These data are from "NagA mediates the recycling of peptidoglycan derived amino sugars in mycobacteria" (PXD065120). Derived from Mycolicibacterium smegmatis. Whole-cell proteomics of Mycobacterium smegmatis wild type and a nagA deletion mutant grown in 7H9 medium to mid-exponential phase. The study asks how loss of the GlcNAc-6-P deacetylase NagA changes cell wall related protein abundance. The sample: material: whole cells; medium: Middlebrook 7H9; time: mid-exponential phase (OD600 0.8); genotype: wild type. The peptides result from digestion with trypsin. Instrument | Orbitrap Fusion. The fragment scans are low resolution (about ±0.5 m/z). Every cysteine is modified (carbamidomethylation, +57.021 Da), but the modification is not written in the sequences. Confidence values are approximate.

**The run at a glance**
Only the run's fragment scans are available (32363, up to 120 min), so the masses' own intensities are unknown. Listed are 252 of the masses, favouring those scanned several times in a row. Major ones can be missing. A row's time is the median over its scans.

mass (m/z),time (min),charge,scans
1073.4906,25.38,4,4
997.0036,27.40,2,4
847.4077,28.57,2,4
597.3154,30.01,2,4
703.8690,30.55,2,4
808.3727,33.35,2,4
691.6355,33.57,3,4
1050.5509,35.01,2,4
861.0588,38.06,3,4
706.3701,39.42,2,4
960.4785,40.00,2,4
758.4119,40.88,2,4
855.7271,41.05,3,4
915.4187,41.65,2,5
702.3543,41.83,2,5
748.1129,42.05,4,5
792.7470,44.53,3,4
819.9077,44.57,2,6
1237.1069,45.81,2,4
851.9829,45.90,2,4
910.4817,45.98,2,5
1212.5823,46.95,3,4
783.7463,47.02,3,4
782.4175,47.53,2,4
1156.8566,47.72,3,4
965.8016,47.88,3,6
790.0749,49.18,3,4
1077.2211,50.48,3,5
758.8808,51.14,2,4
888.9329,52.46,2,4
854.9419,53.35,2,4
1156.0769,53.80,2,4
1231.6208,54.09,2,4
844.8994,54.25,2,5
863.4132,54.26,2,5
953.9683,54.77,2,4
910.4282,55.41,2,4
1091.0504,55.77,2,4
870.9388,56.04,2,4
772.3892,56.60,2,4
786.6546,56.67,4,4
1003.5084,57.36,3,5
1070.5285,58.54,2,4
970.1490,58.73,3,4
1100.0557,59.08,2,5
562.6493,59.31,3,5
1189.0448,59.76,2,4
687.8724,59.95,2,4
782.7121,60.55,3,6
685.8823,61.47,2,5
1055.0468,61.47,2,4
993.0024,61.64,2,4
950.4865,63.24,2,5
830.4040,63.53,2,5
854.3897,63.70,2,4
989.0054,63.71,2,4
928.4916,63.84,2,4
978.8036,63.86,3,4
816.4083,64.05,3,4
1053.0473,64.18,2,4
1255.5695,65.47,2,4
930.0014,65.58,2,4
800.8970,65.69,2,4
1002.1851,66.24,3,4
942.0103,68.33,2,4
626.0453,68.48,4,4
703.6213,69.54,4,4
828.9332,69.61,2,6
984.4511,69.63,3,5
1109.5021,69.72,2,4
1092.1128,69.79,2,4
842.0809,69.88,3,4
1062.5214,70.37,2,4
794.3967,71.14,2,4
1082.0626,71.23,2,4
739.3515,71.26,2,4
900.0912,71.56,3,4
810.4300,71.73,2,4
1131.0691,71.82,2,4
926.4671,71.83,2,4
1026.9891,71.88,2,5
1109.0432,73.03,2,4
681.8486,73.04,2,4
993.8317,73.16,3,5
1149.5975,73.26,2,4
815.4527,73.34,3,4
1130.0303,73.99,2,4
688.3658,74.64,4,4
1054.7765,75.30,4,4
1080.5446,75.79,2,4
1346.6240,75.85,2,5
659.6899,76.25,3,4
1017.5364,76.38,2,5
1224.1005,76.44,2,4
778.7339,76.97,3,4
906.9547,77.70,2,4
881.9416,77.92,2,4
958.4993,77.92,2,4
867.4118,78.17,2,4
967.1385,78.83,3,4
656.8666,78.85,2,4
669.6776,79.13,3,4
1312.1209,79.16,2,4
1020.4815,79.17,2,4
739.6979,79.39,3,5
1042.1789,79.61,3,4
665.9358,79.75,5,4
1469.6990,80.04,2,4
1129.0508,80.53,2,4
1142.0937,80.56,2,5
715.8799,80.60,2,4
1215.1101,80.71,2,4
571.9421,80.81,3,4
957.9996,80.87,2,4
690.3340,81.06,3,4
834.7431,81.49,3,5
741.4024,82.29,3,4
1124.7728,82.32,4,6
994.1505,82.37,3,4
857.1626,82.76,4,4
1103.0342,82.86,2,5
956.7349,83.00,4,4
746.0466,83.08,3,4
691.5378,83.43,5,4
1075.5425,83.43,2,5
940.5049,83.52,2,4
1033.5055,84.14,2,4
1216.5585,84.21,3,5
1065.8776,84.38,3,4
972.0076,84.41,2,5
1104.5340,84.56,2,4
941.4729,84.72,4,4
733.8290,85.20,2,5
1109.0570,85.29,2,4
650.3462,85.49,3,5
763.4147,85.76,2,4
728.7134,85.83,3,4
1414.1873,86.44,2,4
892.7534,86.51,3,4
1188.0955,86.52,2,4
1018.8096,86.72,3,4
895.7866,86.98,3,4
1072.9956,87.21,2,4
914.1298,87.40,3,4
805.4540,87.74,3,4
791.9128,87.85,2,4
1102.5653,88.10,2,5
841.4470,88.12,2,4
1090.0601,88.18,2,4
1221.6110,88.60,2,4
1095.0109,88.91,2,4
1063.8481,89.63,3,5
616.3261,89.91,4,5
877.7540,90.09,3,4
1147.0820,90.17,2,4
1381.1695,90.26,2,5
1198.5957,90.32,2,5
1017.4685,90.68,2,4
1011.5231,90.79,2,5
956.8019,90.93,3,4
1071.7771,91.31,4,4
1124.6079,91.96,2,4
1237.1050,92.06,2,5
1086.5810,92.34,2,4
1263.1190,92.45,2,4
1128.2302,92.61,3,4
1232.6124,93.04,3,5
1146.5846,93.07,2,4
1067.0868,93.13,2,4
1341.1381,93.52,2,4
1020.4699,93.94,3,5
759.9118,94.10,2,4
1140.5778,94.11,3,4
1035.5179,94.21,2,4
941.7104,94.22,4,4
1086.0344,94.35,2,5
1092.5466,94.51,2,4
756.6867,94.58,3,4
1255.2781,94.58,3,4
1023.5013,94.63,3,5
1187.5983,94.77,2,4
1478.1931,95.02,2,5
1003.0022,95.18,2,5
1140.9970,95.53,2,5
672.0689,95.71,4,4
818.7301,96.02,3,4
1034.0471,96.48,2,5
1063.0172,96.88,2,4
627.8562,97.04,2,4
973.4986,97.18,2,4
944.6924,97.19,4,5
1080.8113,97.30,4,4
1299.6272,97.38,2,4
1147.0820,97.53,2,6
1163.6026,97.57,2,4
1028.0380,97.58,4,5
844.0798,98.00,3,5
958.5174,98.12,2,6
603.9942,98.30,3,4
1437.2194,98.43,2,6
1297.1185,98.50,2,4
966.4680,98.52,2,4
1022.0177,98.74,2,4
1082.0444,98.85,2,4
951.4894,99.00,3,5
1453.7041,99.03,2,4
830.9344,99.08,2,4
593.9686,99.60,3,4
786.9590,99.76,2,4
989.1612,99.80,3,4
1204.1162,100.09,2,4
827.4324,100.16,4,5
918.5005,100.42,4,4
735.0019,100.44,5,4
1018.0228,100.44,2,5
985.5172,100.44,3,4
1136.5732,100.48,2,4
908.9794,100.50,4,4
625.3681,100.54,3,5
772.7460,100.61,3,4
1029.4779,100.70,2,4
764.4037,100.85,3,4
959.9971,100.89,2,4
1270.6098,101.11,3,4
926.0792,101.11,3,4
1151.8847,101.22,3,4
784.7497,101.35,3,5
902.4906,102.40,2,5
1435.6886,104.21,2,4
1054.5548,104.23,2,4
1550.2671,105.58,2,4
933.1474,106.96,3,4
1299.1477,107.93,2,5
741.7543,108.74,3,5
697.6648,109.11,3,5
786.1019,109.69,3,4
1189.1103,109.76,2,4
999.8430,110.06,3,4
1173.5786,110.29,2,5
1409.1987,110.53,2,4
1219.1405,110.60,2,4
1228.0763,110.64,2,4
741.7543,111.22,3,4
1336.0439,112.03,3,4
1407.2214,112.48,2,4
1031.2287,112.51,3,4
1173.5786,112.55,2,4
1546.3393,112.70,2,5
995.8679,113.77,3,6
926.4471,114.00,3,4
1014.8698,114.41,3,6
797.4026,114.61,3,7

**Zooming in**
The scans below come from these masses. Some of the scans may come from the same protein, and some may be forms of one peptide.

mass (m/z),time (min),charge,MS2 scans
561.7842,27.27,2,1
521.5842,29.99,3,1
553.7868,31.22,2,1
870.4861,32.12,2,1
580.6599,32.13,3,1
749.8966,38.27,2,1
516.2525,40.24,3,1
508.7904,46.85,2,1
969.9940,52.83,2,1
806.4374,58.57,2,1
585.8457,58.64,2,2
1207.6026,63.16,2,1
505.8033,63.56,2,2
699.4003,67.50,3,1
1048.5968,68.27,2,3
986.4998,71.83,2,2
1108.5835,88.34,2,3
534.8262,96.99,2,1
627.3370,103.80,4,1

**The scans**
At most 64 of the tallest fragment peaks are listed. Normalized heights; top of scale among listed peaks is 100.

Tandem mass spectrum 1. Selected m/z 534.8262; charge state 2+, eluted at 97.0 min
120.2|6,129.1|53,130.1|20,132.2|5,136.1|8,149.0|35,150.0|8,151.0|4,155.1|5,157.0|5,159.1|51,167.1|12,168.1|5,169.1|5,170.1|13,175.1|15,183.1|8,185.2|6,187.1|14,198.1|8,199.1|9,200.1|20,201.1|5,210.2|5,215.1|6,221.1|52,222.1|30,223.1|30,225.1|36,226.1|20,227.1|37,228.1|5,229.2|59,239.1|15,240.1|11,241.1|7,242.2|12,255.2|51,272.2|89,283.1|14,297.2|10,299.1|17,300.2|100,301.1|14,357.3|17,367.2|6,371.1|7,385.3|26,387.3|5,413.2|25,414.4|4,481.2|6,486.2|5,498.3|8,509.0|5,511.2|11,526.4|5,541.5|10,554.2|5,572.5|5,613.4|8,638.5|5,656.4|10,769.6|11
Labelled peaks:
| m/z | ion |
|---|---|
| 132.2 | y1+ |
| 229.2 | y2+ |
| 357.3 | y3+ |
| 541.5 | y5+ |
| 656.4 | y6+ |
| 769.6 | y7+ |
| 300.2 | b2+ |
| 413.2 | b3+ |
| 638.5 | y6-H2O+ |
| 272.2 | a2+ |
| 385.3 | a3+ or y7++ |
| 414.4 | b3+ 13C |
Match: WLIDAIKPI - 0.99
Protein: Conserved MCE-associated protein (MSMEI_5733, I7G956)

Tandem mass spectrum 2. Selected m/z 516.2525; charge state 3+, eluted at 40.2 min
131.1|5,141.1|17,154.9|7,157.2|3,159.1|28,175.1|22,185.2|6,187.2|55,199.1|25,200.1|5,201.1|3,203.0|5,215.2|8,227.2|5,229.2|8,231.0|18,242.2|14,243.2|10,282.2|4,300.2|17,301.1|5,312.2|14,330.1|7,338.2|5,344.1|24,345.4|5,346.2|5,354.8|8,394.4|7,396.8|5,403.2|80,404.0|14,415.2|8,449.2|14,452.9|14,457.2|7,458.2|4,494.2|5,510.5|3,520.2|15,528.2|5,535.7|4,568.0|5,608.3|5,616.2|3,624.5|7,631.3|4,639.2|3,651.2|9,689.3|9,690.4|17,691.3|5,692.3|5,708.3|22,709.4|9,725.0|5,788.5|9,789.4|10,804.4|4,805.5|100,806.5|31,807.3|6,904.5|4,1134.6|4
Labelled peaks:
| m/z | ion |
|---|---|
| 175.1 | y1+ |
| 312.2 | y2+ |
| 449.2 | y3+ |
| 520.2 | y4+ |
| 651.2 | y5+ |
| 708.3 | y6+ |
| 354.8 | y6++ |
| 805.5 | y7+ |
| 403.2 | y7++ |
| 904.5 | y8+ |
| 452.9 | y8++ |
| 1134.6 | y10+ |
| 568.0 | y10++ |
| 624.5 | y11++ |
| 187.2 | b2+ |
| 300.2 | b3+ |
| 528.2 | b5+ |
| 690.4 | y6-H2O+ |
| 282.2 | b3-H2O+ |
| 159.1 | a2+ |
| 709.4 | y6+ 13C |
| 806.5 | y7+ 13C |
Match: GELIDDVPGMAHHR - 0.99
Protein: NAD(P)H dehydrogenase (quinone) (MSMEG_1735, A0QT69)

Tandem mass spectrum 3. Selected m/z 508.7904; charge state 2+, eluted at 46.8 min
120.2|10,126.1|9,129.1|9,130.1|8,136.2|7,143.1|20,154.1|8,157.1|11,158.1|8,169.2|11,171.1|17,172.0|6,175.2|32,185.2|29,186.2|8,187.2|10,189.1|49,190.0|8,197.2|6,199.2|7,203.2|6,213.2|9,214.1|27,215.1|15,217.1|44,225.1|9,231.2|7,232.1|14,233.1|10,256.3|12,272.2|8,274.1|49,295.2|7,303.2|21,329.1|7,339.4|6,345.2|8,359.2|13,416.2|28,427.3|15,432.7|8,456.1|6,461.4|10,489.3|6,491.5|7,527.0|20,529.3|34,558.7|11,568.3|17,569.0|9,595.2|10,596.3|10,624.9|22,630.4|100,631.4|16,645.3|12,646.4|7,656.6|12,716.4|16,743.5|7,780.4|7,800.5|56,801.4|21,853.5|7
Labelled peaks:
| m/z | ion |
|---|---|
| 175.2 | y1+ |
| 232.1 | y2+ |
| 303.2 | y3+ |
| 416.2 | y4+ |
| 529.3 | y5+ |
| 630.4 | y6+ |
| 743.5 | y7+ |
| 800.5 | y8+ |
| 217.1 | b2+ |
| 274.1 | b3+ |
| 157.1 | y1-H2O+ |
| 199.2 | b2-H2O+ |
| 189.1 | a2+ |
| 359.2 | a4+ |
| 631.4 | y6+ 13C |
| 801.4 | y8+ 13C |
Match: SEGITLIAGR - 0.99
Protein: NAD(P)H dehydrogenase (quinone) (MSMEG_1735, A0QT69)

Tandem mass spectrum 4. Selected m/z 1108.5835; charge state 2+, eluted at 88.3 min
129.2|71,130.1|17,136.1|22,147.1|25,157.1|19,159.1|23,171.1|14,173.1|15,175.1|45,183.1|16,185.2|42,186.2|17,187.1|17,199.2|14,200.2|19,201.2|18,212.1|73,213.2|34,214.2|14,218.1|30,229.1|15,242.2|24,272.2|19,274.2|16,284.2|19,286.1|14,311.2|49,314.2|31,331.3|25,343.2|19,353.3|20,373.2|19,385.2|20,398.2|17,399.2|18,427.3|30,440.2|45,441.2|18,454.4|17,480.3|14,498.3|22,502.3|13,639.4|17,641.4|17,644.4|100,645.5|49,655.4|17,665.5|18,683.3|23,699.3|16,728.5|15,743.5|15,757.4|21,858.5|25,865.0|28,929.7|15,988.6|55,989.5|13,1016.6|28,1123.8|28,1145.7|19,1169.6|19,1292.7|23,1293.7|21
Labelled peaks:
| m/z | ion |
|---|---|
| 147.1 | y1+ |
| 218.1 | y2+ |
| 331.3 | y3+ |
| 644.4 | y6+ |
| 757.4 | y7+ |
| 858.5 | y8+ |
| 1016.6 | y10+ |
| 1145.7 | y11+ |
| 1292.7 | y12+ |
| 242.2 | b2+ |
| 129.2 | y1-H2O+ |
| 200.2 | y2-H2O+ |
| 311.2 | a3+ |
| 159.1 | immonium W |
| 645.5 | y6+ 13C |
| 1293.7 | y12+ 13C |
Match: LKPNVEGWFESATLPSELAK - 0.99
Protein: Acyl CoA dehydrogenase (MSMEI_6506, I7GBF0)

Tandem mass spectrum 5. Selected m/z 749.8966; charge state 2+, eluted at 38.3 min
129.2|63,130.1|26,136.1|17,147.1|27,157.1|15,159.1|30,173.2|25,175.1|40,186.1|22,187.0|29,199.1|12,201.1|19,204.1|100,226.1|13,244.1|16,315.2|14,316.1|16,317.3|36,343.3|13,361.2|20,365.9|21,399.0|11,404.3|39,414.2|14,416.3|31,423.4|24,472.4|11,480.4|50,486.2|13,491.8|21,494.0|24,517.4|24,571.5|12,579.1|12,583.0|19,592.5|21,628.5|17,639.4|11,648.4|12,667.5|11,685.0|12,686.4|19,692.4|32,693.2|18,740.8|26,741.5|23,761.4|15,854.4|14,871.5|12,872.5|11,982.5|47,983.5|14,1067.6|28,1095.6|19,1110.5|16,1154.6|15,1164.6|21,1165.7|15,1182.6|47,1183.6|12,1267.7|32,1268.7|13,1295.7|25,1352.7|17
Labelled peaks:
| m/z | ion |
|---|---|
| 147.1 | y1+ |
| 204.1 | y2+ |
| 317.3 | y3+ |
| 404.3 | y4+ |
| 517.4 | y5+ |
| 871.5 | y8+ |
| 1183.6 | y11+ |
| 592.5 | y11++ |
| 692.4 | y13++ |
| 187.0 | b2+ |
| 316.1 | b3+ |
| 854.4 | b8+ |
| 982.5 | b9+ |
| 491.8 | b9++ |
| 1095.6 | b10+ |
| 1182.6 | b11+ |
| 1352.7 | b13+ |
| 129.2 | y1-H2O+ |
| 186.1 | y2-H2O+ |
| 1164.6 | b11-H2O+ |
| 159.1 | a2+ |
| 1154.6 | a11+ |
| 628.5 | b6+ or y6-NH3+ |
| 1295.7 | b12+ or y12-NH3+ |
| 740.8 | parent-H2O++ |
| 983.5 | b9+ 13C |
| 1165.7 | b11-H2O+ 13C |
Match: DAEGVRPEQISLGK - 0.99
Protein: Acyl CoA dehydrogenase (MSMEI_6506, I7GBF0)

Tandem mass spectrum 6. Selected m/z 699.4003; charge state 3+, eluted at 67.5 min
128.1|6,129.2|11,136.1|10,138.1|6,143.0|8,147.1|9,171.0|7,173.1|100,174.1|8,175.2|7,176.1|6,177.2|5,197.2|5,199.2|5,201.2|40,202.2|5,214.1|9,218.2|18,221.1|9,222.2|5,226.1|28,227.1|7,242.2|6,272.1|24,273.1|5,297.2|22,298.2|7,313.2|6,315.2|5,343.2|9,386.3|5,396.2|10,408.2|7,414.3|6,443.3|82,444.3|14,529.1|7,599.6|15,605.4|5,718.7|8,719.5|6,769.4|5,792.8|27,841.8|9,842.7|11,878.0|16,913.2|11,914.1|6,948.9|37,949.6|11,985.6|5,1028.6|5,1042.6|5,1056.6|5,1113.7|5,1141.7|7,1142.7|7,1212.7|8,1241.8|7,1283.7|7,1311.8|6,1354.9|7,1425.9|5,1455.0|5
Labelled peaks:
| m/z | ion |
|---|---|
| 147.1 | y1+ |
| 218.2 | y2+ |
| 443.3 | y4+ |
| 792.8 | y15++ |
| 878.0 | y17++ |
| 913.2 | y18++ |
| 948.9 | y19++ |
| 201.2 | b2+ |
| 272.1 | b3+ |
| 343.2 | b4+ |
| 414.3 | b5+ |
| 129.2 | y1-H2O+ |
| 396.2 | b5-H2O+ |
| 173.1 | a2+ |
| 315.2 | a4+ |
| 444.3 | y4+ 13C |
Match: TVAAAVFTRPEIAAVGVPQAK - 0.99
Protein: NAD(P)H dehydrogenase (quinone) (MSMEG_1735, A0QT69)

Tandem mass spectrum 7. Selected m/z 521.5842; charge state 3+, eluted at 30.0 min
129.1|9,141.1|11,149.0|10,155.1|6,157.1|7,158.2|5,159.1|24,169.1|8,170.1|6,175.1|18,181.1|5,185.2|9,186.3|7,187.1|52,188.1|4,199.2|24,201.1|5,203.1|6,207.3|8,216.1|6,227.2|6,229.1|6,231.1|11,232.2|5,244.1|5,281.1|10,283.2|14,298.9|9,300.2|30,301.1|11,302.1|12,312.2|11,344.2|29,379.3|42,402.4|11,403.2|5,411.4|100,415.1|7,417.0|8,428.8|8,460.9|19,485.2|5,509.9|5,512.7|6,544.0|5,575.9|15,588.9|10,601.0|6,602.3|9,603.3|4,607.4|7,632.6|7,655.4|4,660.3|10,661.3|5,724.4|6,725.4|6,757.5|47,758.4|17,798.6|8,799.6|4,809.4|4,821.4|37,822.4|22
Against scan 2, the neutral mass is about 16.00 Da heavier. Recurring here: scan 2's b2+, b3+, y1+ and y2+. Moved by the same mass, divided by the ion's charge: scan 2's y7+ to 821.4, y7++ to 411.4, y8++ to 460.9, y10++ to 575.9.
Labelled peaks:
| m/z | ion |
|---|---|
| 175.1 | y1+ |
| 312.2 | y2+ |
| 821.4 | y7+ |
| 411.4 | y7++ |
| 460.9 | y8++ |
| 575.9 | y10++ |
| 187.1 | b2+ |
| 300.2 | b3+ |
| 207.3 | b4++ |
| 169.1 | b2-H2O+ |
| 159.1 | a2+ |
| 822.4 | y7+ 13C |
Match: GELIDDVPGM(+15.99)AHHR - 0.99
Protein: NAD(P)H dehydrogenase (quinone) (MSMEG_1735, A0QT69)

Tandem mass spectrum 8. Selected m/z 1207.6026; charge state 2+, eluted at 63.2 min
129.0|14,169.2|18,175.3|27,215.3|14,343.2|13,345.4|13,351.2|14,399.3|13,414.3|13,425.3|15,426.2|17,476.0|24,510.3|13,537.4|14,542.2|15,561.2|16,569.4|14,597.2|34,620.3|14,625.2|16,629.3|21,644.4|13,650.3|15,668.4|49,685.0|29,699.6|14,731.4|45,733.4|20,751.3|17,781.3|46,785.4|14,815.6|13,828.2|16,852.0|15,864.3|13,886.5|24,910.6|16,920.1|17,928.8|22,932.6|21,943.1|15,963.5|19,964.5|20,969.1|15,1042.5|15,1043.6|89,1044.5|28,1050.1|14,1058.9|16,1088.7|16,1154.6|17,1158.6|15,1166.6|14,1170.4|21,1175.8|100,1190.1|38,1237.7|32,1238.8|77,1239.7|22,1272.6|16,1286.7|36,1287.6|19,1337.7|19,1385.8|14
Labelled peaks:
| m/z | ion |
|---|---|
| 175.3 | y1+ |
| 644.4 | y6+ |
| 731.4 | y7+ |
| 1043.6 | y10+ |
| 1286.7 | y13+ |
| 1385.8 | y14+ |
| 1050.1 | y21++ |
| 597.2 | b6+ |
| 668.4 | b7+ |
| 781.3 | b8+ |
| 1272.6 | b13+ |
| 399.3 | y3-H2O+ |
| 650.3 | b7-H2O+ |
| 910.6 | b9-H2O+ |
| 345.4 | a4+ |
| 569.4 | a6+ or y5-H2O+ |
| 1044.5 | y10+ 13C |
| 1287.6 | y13+ 13C |
Match: TVDGSHALM(+15.99)TVGSVPNTSGLGLER - 0.99
Protein: NAD(P)H dehydrogenase (quinone) (MSMEG_1735, A0QT69)

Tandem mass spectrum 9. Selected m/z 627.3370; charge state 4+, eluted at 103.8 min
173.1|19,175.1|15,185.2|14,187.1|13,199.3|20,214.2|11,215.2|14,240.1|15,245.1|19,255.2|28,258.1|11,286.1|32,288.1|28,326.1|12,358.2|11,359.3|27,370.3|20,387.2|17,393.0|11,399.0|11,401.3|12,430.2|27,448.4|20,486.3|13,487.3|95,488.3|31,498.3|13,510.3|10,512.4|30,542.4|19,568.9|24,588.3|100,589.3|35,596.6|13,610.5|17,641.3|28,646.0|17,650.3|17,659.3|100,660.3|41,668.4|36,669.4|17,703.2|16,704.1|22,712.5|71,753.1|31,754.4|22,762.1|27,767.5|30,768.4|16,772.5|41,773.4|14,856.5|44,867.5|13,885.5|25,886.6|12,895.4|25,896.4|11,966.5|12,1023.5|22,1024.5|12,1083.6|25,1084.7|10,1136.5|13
Labelled peaks:
| m/z | ion |
|---|---|
| 175.1 | y1+ |
| 359.3 | y3+ |
| 430.2 | y4+ |
| 487.3 | y5+ |
| 588.3 | y6+ |
| 659.3 | y7+ |
| 772.5 | y8+ |
| 885.5 | y9+ |
| 1083.6 | y11+ |
| 542.4 | y11++ |
| 258.1 | b3+ |
| 510.3 | b5+ |
| 668.4 | b7+ |
| 767.5 | b8+ |
| 895.4 | b9+ |
| 448.4 | b9++ |
| 1023.5 | b10+ |
| 512.4 | b10++ |
| 568.9 | b11++ |
| 712.5 | b14++ |
| 762.1 | b15++ |
| 255.2 | y2-NH3+ |
| 641.3 | y7-H2O+ |
| 754.4 | y8-H2O+ |
| 650.3 | b7-H2O+ |
| 610.5 | b12-H2O++ |
| 646.0 | b13-H2O++ |
| 753.1 | b15-H2O++ |
| 173.1 | a2+ |
| 867.5 | y9-H2O+ or a9+ |
| 488.3 | y5+ 13C |
| 589.3 | y6+ 13C |
| 660.3 | y7+ 13C |
| 669.4 | b7+ 13C |
| 768.4 | b8+ 13C |
| 773.4 | y8+ 13C |
| 886.6 | y9+ 13C |
| 896.4 | b9+ 13C |
| 1024.5 | b10+ 13C |
| 1084.7 | y11+ 13C |
Match: VTGHDGTVQQLTADVVLIATGASPR - 0.99
Protein: NAD(P)H dehydrogenase (quinone) (MSMEG_1735, A0QT69)

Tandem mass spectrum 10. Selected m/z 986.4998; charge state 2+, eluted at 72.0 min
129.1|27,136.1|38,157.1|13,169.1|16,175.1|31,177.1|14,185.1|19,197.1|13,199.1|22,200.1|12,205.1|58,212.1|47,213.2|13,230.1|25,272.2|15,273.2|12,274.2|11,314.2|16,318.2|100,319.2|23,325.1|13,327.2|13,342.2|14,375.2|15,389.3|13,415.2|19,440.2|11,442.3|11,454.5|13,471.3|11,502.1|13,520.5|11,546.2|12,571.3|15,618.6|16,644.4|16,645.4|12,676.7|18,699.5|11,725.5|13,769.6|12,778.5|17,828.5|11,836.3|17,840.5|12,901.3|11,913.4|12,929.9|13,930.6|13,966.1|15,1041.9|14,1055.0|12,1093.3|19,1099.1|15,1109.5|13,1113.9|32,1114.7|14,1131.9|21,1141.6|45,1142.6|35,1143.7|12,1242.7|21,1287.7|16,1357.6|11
Labelled peaks:
| m/z | ion |
|---|---|
| 175.1 | y1+ |
| 840.5 | y7+ |
| 1141.6 | y10+ |
| 571.3 | y10++ |
| 1242.7 | y11+ |
| 1357.6 | y12+ |
| 778.5 | y14++ |
| 205.1 | b2+ |
| 318.2 | b3+ |
| 157.1 | y1-H2O+ |
| 177.1 | a2+ |
| 389.3 | a4+ |
| 1142.6 | y10+ 13C |
Match: GFLVPTDTPGFTANEIHR - 0.90
Protein: Acyl CoA dehydrogenase (MSMEI_6506, I7GBF0)

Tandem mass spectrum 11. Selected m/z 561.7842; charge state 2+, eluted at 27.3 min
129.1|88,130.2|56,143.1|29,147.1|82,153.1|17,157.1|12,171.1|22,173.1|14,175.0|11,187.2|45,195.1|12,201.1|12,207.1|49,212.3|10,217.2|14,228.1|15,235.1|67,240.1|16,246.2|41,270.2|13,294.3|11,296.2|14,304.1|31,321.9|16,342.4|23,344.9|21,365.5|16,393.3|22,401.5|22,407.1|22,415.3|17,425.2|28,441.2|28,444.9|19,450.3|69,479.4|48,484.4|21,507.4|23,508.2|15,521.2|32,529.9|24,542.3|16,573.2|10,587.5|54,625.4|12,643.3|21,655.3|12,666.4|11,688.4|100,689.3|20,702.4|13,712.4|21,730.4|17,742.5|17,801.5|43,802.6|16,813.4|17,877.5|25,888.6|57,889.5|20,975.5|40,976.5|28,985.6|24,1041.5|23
Labelled peaks:
| m/z | ion |
|---|---|
| 147.1 | y1+ |
| 246.2 | y2+ |
| 393.3 | y3+ |
| 450.3 | y4+ |
| 587.5 | y5+ |
| 688.4 | y6+ |
| 344.9 | y6++ |
| 801.5 | y7+ |
| 401.5 | y7++ |
| 888.6 | y8+ |
| 444.9 | y8++ |
| 975.5 | y9+ |
| 235.1 | b2+ |
| 730.4 | b7+ |
| 877.5 | b8+ |
| 129.1 | y1-H2O+ |
| 228.1 | y2-H2O+ |
| 217.2 | b2-H2O+ |
| 304.1 | b3-H2O+ |
| 655.3 | b6-H2O+ |
| 712.4 | b7-H2O+ |
| 207.1 | a2+ |
| 702.4 | a7+ |
| 294.3 | y5++ or a3+ |
| 689.3 | y6+ 13C |
| 802.6 | y7+ 13C |
| 889.5 | y8+ 13C |
Match: M(+15.99)SSLTHGFVK - 0.99
Protein: NAD(P)H dehydrogenase (quinone) (MSMEG_1735, A0QT69)

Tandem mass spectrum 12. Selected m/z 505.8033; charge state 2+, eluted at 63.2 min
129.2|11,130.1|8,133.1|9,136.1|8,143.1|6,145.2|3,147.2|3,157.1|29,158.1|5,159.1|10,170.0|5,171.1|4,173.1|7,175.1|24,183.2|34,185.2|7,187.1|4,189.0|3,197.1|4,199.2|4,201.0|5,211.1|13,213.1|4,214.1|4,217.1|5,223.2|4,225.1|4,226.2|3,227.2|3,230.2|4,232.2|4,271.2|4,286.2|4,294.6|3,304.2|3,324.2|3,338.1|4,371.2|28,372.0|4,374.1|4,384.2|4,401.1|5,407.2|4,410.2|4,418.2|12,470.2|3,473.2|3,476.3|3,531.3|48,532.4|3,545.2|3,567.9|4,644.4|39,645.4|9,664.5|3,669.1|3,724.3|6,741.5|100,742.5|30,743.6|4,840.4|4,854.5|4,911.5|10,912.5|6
Labelled peaks:
| m/z | ion |
|---|---|
| 175.1 | y1+ |
| 304.2 | y2+ |
| 418.2 | y3+ |
| 531.3 | y4+ |
| 644.4 | y5+ |
| 741.5 | y6+ |
| 371.2 | y6++ |
| 854.5 | y7+ |
| 911.5 | y8+ |
| 157.1 | b2+ |
| 286.2 | y2-H2O+ |
| 129.2 | a2+ |
| 532.4 | y4+ 13C |
| 645.4 | y5+ 13C |
| 742.5 | y6+ 13C |
| 912.5 | y8+ 13C |
Match: VGLPLLNER - 0.99
Protein: NAD(P)H dehydrogenase (quinone) (MSMEG_1735, A0QT69)

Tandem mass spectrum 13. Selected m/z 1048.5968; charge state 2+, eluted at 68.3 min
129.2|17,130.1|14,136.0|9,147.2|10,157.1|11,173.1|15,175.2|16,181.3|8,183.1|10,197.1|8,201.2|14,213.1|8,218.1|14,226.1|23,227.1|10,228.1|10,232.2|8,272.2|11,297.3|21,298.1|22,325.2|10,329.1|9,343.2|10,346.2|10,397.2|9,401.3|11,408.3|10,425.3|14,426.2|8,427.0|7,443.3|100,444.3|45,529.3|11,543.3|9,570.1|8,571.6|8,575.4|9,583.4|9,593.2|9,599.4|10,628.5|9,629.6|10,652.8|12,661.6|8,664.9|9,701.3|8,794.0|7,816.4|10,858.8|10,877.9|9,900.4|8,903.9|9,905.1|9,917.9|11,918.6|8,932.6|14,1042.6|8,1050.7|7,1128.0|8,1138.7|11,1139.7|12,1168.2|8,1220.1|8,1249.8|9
Same neutral mass as scan 6, in a different charge state. Shared peaks include that scan's b2+, b3+, b4+, y1+, y2+ and y4+.
Labelled peaks:
| m/z | ion |
|---|---|
| 147.2 | y1+ |
| 218.1 | y2+ |
| 346.2 | y3+ |
| 443.3 | y4+ |
| 599.4 | y6+ |
| 201.2 | b2+ |
| 272.2 | b3+ |
| 343.2 | b4+ |
| 129.2 | y1-H2O+ |
| 425.3 | y4-H2O+ |
| 183.1 | b2-H2O+ |
| 325.2 | b4-H2O+ |
| 900.4 | b9-NH3+ |
| 173.1 | a2+ |
Match: TVAAAVFTRPEIAAVGVPQAK - 0.98
Protein: NAD(P)H dehydrogenase (quinone) (MSMEG_1735, A0QT69)

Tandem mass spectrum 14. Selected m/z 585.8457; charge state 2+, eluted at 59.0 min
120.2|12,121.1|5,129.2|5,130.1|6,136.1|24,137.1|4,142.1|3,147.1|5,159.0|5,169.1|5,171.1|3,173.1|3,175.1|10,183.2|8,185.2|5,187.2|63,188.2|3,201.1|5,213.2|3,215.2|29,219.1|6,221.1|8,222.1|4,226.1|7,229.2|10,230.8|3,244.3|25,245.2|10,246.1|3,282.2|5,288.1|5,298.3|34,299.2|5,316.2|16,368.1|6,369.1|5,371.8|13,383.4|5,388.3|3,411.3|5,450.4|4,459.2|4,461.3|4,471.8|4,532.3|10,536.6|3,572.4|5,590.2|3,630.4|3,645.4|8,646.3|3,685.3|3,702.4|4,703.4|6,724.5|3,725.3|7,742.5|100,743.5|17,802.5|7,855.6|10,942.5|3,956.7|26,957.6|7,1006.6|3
Labelled peaks:
| m/z | ion |
|---|---|
| 175.1 | y1+ |
| 461.3 | y4+ |
| 532.3 | y5+ |
| 645.4 | y6+ |
| 742.5 | y7+ |
| 371.8 | y7++ |
| 855.6 | y8+ |
| 956.7 | y9+ |
| 215.2 | b2+ |
| 316.2 | b3+ |
| 229.2 | y2-NH3+ |
| 724.5 | y7-H2O+ |
| 298.3 | b3-H2O+ |
| 411.3 | b4-H2O+ |
| 187.2 | a2+ |
| 288.1 | a3+ |
| 646.3 | y6+ 13C |
| 743.5 | y7+ 13C |
| 957.6 | y9+ 13C |
Match: TLTLPLATNAR - 0.99
Protein: NAD(P)H dehydrogenase (quinone) (MSMEG_1735, A0QT69)

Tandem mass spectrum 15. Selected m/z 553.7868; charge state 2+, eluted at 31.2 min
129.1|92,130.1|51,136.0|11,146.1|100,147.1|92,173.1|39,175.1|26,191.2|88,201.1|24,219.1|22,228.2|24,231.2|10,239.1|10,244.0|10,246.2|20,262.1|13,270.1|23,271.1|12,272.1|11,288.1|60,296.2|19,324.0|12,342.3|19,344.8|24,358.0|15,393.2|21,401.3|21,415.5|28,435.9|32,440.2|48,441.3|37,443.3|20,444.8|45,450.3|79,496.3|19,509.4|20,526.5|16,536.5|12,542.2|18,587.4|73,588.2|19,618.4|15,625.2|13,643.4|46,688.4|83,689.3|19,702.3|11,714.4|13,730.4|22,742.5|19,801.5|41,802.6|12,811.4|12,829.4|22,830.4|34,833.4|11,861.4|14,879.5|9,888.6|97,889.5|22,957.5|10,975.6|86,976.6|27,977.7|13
Against scan 11, the neutral mass is about 15.99 Da lighter. The peaks in common include scan 11's y4+, y5+, y6+, y6++, y7+, y8+, y8++ and y9+. Moved by the same mass: that scan's b2+ to 219.1, b7+ to 714.4, b8+ to 861.4.
Labelled peaks:
| m/z | ion |
|---|---|
| 246.2 | y2+ |
| 393.2 | y3+ |
| 450.3 | y4+ |
| 587.4 | y5+ |
| 688.4 | y6+ |
| 344.8 | y6++ |
| 801.5 | y7+ |
| 888.6 | y8+ |
| 444.8 | y8++ |
| 975.6 | y9+ |
| 219.1 | b2+ |
| 714.4 | b7+ |
| 861.4 | b8+ |
| 129.1 | y1-H2O+ |
| 228.2 | y2-H2O+ |
| 957.5 | y9-H2O+ |
| 201.1 | b2-H2O+ |
| 288.1 | b3-H2O+ |
| 191.2 | a2+ |
| 833.4 | a8+ |
| 401.3 | b4-H2O+ or y7++ |
| 588.2 | y5+ 13C |
| 689.3 | y6+ 13C |
| 802.6 | y7+ 13C |
| 889.5 | y8+ 13C |
| 976.6 | y9+ 13C |
Match: MSSLTHGFVK - 0.99
Protein: NAD(P)H dehydrogenase (quinone) (MSMEG_1735, A0QT69)

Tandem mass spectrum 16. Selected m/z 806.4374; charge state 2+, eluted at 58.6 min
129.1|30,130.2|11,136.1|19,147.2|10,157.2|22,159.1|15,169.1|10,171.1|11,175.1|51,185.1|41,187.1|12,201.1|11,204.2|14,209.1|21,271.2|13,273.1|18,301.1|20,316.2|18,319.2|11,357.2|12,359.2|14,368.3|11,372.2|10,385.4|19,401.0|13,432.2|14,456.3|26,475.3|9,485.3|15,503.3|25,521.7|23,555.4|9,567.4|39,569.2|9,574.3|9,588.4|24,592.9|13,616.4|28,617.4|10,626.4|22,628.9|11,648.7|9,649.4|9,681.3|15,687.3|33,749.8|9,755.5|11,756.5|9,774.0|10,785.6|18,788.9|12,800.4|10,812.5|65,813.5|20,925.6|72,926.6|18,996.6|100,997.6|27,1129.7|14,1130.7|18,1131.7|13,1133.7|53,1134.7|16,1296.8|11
Labelled peaks:
| m/z | ion |
|---|---|
| 175.1 | y1+ |
| 385.4 | y3+ |
| 456.3 | y4+ |
| 555.4 | y5+ |
| 626.4 | y6+ |
| 755.5 | y7+ |
| 812.5 | y8+ |
| 925.6 | y9+ |
| 996.6 | y10+ |
| 1133.7 | y11+ |
| 567.4 | y11++ |
| 1296.8 | y12+ |
| 185.1 | b2+ |
| 316.2 | b3+ |
| 616.4 | b5+ |
| 687.3 | b6+ |
| 800.4 | b7+ |
| 271.2 | y2-NH3+ |
| 368.3 | y3-NH3+ |
| 588.4 | a5+ |
| 157.2 | a2+ or y1-H2O+ |
| 136.1 | immonium Y |
| 617.4 | b5+ 13C |
| 813.5 | y8+ 13C |
| 926.6 | y9+ 13C |
| 997.6 | y10+ 13C |
| 1134.7 | y11+ 13C |
Match: IAMYHALGEAVAPIR - 0.99
Protein: NAD(P)H dehydrogenase (quinone) (MSMEG_1735, A0QT69)

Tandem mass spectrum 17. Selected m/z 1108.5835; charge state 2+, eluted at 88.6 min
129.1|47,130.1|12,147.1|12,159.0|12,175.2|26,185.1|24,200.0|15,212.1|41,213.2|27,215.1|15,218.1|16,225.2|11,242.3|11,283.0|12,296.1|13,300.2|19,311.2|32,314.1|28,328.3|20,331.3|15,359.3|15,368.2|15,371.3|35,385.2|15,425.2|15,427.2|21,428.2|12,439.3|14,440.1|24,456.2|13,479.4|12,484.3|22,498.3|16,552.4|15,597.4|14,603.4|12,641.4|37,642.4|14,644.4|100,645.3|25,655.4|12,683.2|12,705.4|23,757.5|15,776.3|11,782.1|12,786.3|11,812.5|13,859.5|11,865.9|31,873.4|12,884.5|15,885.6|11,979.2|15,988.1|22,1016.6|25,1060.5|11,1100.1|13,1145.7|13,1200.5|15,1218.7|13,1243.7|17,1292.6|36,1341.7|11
The same precursor as scan 4 and at about the same time. The peaks in common include scan 4's y1+, y2+, y3+, y6+, y7+, y10+, y11+ and y12+.
Labelled peaks:
| m/z | ion |
|---|---|
| 147.1 | y1+ |
| 218.1 | y2+ |
| 331.3 | y3+ |
| 644.4 | y6+ |
| 757.5 | y7+ |
| 1016.6 | y10+ |
| 1145.7 | y11+ |
| 1292.6 | y12+ |
| 988.1 | y18++ |
| 242.3 | b2+ |
| 552.4 | b5+ |
| 1200.5 | b10+ |
| 129.1 | y1-H2O+ |
| 225.2 | b2-NH3+ |
| 1341.7 | b12-NH3+ |
| 311.2 | a3+ |
| 425.2 | a4+ |
| 159.0 | immonium W |
| 645.3 | y6+ 13C |
Match: LKPNVEGWFESATLPSELAK - 0.99
Protein: Acyl CoA dehydrogenase (MSMEI_6506, I7GBF0)

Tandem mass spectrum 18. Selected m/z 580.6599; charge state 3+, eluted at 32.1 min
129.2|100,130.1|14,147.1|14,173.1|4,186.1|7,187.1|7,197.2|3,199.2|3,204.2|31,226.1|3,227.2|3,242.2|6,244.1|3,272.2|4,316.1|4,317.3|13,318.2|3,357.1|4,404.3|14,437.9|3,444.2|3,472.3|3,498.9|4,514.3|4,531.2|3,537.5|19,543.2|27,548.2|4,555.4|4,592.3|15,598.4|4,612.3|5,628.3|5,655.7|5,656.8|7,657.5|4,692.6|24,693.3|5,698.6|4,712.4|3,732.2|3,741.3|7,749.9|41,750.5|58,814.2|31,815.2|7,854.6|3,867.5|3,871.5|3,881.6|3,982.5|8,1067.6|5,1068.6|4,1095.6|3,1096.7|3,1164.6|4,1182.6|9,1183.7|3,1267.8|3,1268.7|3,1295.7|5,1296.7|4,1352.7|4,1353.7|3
Relative to scan 5, this peptide measures about 241.18 Da heavier. Shared peaks include scan 5's y1+, y2+, y3+, y4+, y8+, y11++ and y13++. Moved by the same mass, divided by the ion's charge: scan 5's b8+ to 1095.6 (b10+ here), b9++ to 612.3 (b11++ here).
Labelled peaks:
| m/z | ion |
|---|---|
| 147.1 | y1+ |
| 204.2 | y2+ |
| 317.3 | y3+ |
| 404.3 | y4+ |
| 871.5 | y8+ |
| 514.3 | y9++ |
| 592.3 | y11++ |
| 692.6 | y13++ |
| 749.9 | y14++ |
| 814.2 | y15++ |
| 543.2 | y15+++ |
| 242.2 | b2+ |
| 1095.6 | b10+ |
| 548.2 | b10++ |
| 612.3 | b11++ |
| 712.4 | b13++ |
| 129.2 | y1-H2O+ |
| 186.1 | y2-H2O+ |
| 1096.7 | b10+ 13C |
Match: IKDAEGVRPEQISLGK - 0.99
Protein: Acyl CoA dehydrogenase (MSMEI_6506, I7GBF0)

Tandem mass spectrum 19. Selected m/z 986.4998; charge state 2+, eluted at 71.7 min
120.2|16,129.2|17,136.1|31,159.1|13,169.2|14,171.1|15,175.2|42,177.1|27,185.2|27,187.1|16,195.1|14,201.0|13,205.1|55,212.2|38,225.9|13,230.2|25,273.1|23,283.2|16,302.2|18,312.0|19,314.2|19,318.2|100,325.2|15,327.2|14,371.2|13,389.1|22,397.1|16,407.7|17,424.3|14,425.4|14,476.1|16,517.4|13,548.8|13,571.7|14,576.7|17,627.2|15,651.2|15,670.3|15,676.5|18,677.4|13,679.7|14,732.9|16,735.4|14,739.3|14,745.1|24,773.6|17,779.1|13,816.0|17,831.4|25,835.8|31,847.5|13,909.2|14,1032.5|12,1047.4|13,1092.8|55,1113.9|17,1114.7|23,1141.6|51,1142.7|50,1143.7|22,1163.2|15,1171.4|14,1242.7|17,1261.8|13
The same precursor as scan 10 and at about the same time. Recurring here: scan 10's b2+, b3+, y1+, y10+ and y11+.
Labelled peaks:
| m/z | ion |
|---|---|
| 175.2 | y1+ |
| 425.4 | y3+ |
| 739.3 | y6+ |
| 1141.6 | y10+ |
| 1242.7 | y11+ |
| 205.1 | b2+ |
| 318.2 | b3+ |
| 831.4 | b8+ |
| 187.1 | b2-H2O+ |
| 177.1 | a2+ |
| 120.2 | immonium F |
Match: GFLVPTDTPGFTANEIHR - 0.99
Protein: Acyl CoA dehydrogenase (MSMEI_6506, I7GBF0)

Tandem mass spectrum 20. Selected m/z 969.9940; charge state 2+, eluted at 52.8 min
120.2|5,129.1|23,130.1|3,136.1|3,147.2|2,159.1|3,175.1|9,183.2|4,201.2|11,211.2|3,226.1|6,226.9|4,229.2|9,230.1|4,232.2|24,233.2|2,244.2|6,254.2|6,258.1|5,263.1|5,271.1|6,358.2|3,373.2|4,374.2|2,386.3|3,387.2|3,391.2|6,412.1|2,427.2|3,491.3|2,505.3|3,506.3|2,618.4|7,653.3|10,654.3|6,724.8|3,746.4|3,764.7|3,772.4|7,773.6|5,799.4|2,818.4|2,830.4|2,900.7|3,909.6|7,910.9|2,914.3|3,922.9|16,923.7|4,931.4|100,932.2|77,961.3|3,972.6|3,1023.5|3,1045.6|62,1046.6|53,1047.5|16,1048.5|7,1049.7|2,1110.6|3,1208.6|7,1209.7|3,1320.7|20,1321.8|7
Labelled peaks:
| m/z | ion |
|---|---|
| 147.2 | y1+ |
| 505.3 | y4+ |
| 618.4 | y5+ |
| 746.4 | y6+ |
| 909.6 | y7+ |
| 1023.5 | y8+ |
| 1110.6 | y9+ |
| 1320.7 | y11+ |
| 229.2 | b2+ |
| 491.3 | b4+ |
| 129.1 | y1-H2O+ |
| 258.1 | y2-H2O+ |
| 386.3 | y3-H2O+ |
| 387.2 | y3-NH3+ |
| 211.2 | b2-H2O+ |
| 358.2 | b3-H2O+ |
| 201.2 | a2+ |
| 120.2 | immonium F |
| 136.1 | immonium Y |
Match: EVFDKPLSNYQLTQEK - 0.90
Protein: Acyl CoA dehydrogenase (MSMEI_6506, I7GBF0)

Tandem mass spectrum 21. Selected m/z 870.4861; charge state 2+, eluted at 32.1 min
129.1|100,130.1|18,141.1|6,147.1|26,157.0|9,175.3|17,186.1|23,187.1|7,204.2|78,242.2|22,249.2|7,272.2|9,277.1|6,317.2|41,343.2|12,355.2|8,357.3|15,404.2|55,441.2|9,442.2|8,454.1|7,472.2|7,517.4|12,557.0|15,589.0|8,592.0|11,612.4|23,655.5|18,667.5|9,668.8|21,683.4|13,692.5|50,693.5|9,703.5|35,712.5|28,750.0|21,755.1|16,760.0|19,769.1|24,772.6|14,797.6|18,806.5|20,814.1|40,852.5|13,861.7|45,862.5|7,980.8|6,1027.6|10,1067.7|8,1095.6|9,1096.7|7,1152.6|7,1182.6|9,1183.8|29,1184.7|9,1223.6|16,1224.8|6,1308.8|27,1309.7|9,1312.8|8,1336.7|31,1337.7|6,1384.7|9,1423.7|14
Same neutral mass as scan 18, in a different charge state and at about the same time. Recurring here: scan 18's b13++, y1+, y2+, y3+, y4+, y13++, y14++ and y15++.
Labelled peaks:
| m/z | ion |
|---|---|
| 147.1 | y1+ |
| 204.2 | y2+ |
| 317.2 | y3+ |
| 404.2 | y4+ |
| 517.4 | y5+ |
| 1027.6 | y9+ |
| 1183.8 | y11+ |
| 1312.8 | y12+ |
| 692.5 | y13++ |
| 750.0 | y14++ |
| 814.1 | y15++ |
| 242.2 | b2+ |
| 357.3 | b3+ |
| 1095.6 | b10+ |
| 1223.6 | b11+ |
| 612.4 | b11++ |
| 1336.7 | b12+ |
| 1423.7 | b13+ |
| 712.5 | b13++ |
| 769.1 | b14++ |
| 797.6 | b15++ |
| 129.1 | y1-H2O+ |
| 186.1 | y2-H2O+ |
| 683.4 | y13-H2O++ |
| 852.5 | b8-NH3+ |
| 703.5 | b13-H2O++ |
| 861.7 | parent-H2O++ |
| 1096.7 | b10+ 13C |
| 1184.7 | y11+ 13C |
| 1224.8 | b11+ 13C |
| 1337.7 | b12+ 13C |
Match: IKDAEGVRPEQISLGK - 0.99
Protein: Acyl CoA dehydrogenase (MSMEI_6506, I7GBF0)

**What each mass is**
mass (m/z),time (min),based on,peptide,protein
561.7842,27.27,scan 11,M(+15.99)SSLTHGFVK,NAD(P)H dehydrogenase (quinone) (A0QT69)
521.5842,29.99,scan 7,GELIDDVPGM(+15.99)AHHR,NAD(P)H dehydrogenase (quinone) (A0QT69)
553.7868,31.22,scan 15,MSSLTHGFVK,NAD(P)H dehydrogenase (quinone) (A0QT69)
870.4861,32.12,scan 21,IKDAEGVRPEQISLGK,Acyl CoA dehydrogenase (I7GBF0)
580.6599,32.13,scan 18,IKDAEGVRPEQISLGK,Acyl CoA dehydrogenase (I7GBF0)
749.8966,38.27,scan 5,DAEGVRPEQISLGK,Acyl CoA dehydrogenase (I7GBF0)
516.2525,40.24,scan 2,GELIDDVPGMAHHR,NAD(P)H dehydrogenase (quinone) (A0QT69)
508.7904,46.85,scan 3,SEGITLIAGR,NAD(P)H dehydrogenase (quinone) (A0QT69)
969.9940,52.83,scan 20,EVFDKPLSNYQLTQEK,Acyl CoA dehydrogenase (I7GBF0)
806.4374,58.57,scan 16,IAMYHALGEAVAPIR,NAD(P)H dehydrogenase (quinone) (A0QT69)
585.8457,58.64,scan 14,TLTLPLATNAR,NAD(P)H dehydrogenase (quinone) (A0QT69)
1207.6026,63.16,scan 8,TVDGSHALM(+15.99)TVGSVPNTSGLGLER,NAD(P)H dehydrogenase (quinone) (A0QT69)
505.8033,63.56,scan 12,VGLPLLNER,NAD(P)H dehydrogenase (quinone) (A0QT69)
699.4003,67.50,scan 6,TVAAAVFTRPEIAAVGVPQAK,NAD(P)H dehydrogenase (quinone) (A0QT69)
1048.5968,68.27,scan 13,TVAAAVFTRPEIAAVGVPQAK,NAD(P)H dehydrogenase (quinone) (A0QT69)
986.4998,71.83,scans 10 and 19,GFLVPTDTPGFTANEIHR,Acyl CoA dehydrogenase (I7GBF0)
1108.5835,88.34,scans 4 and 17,LKPNVEGWFESATLPSELAK,Acyl CoA dehydrogenase (I7GBF0)
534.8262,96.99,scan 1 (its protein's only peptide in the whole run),WLIDAIKPI,Conserved MCE-associated protein (I7G956) (rests on one peptide)
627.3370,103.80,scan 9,VTGHDGTVQQLTADVVLIATGASPR,NAD(P)H dehydrogenase (quinone) (A0QT69)

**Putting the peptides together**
- Scans 2, 3, 6, 7, 8, 9, 11, 12, 13, 14, 15 and 16: 9 peptides of NAD(P)H dehydrogenase (quinone) (MSMEG_1735, A0QT69). These scans cover residues 81-89, 107-130, 133-157, 265-288, 334-348, 351-371, 381-391 and 394-403 of its 471 residues.
- Scans 4, 5, 10, 17, 18, 19, 20 and 21: 5 peptides of Acyl CoA dehydrogenase (MSMEI_6506, I7GBF0). These scans cover residues 43-62, 196-213, 281-296 and 317-332 of its 397 residues.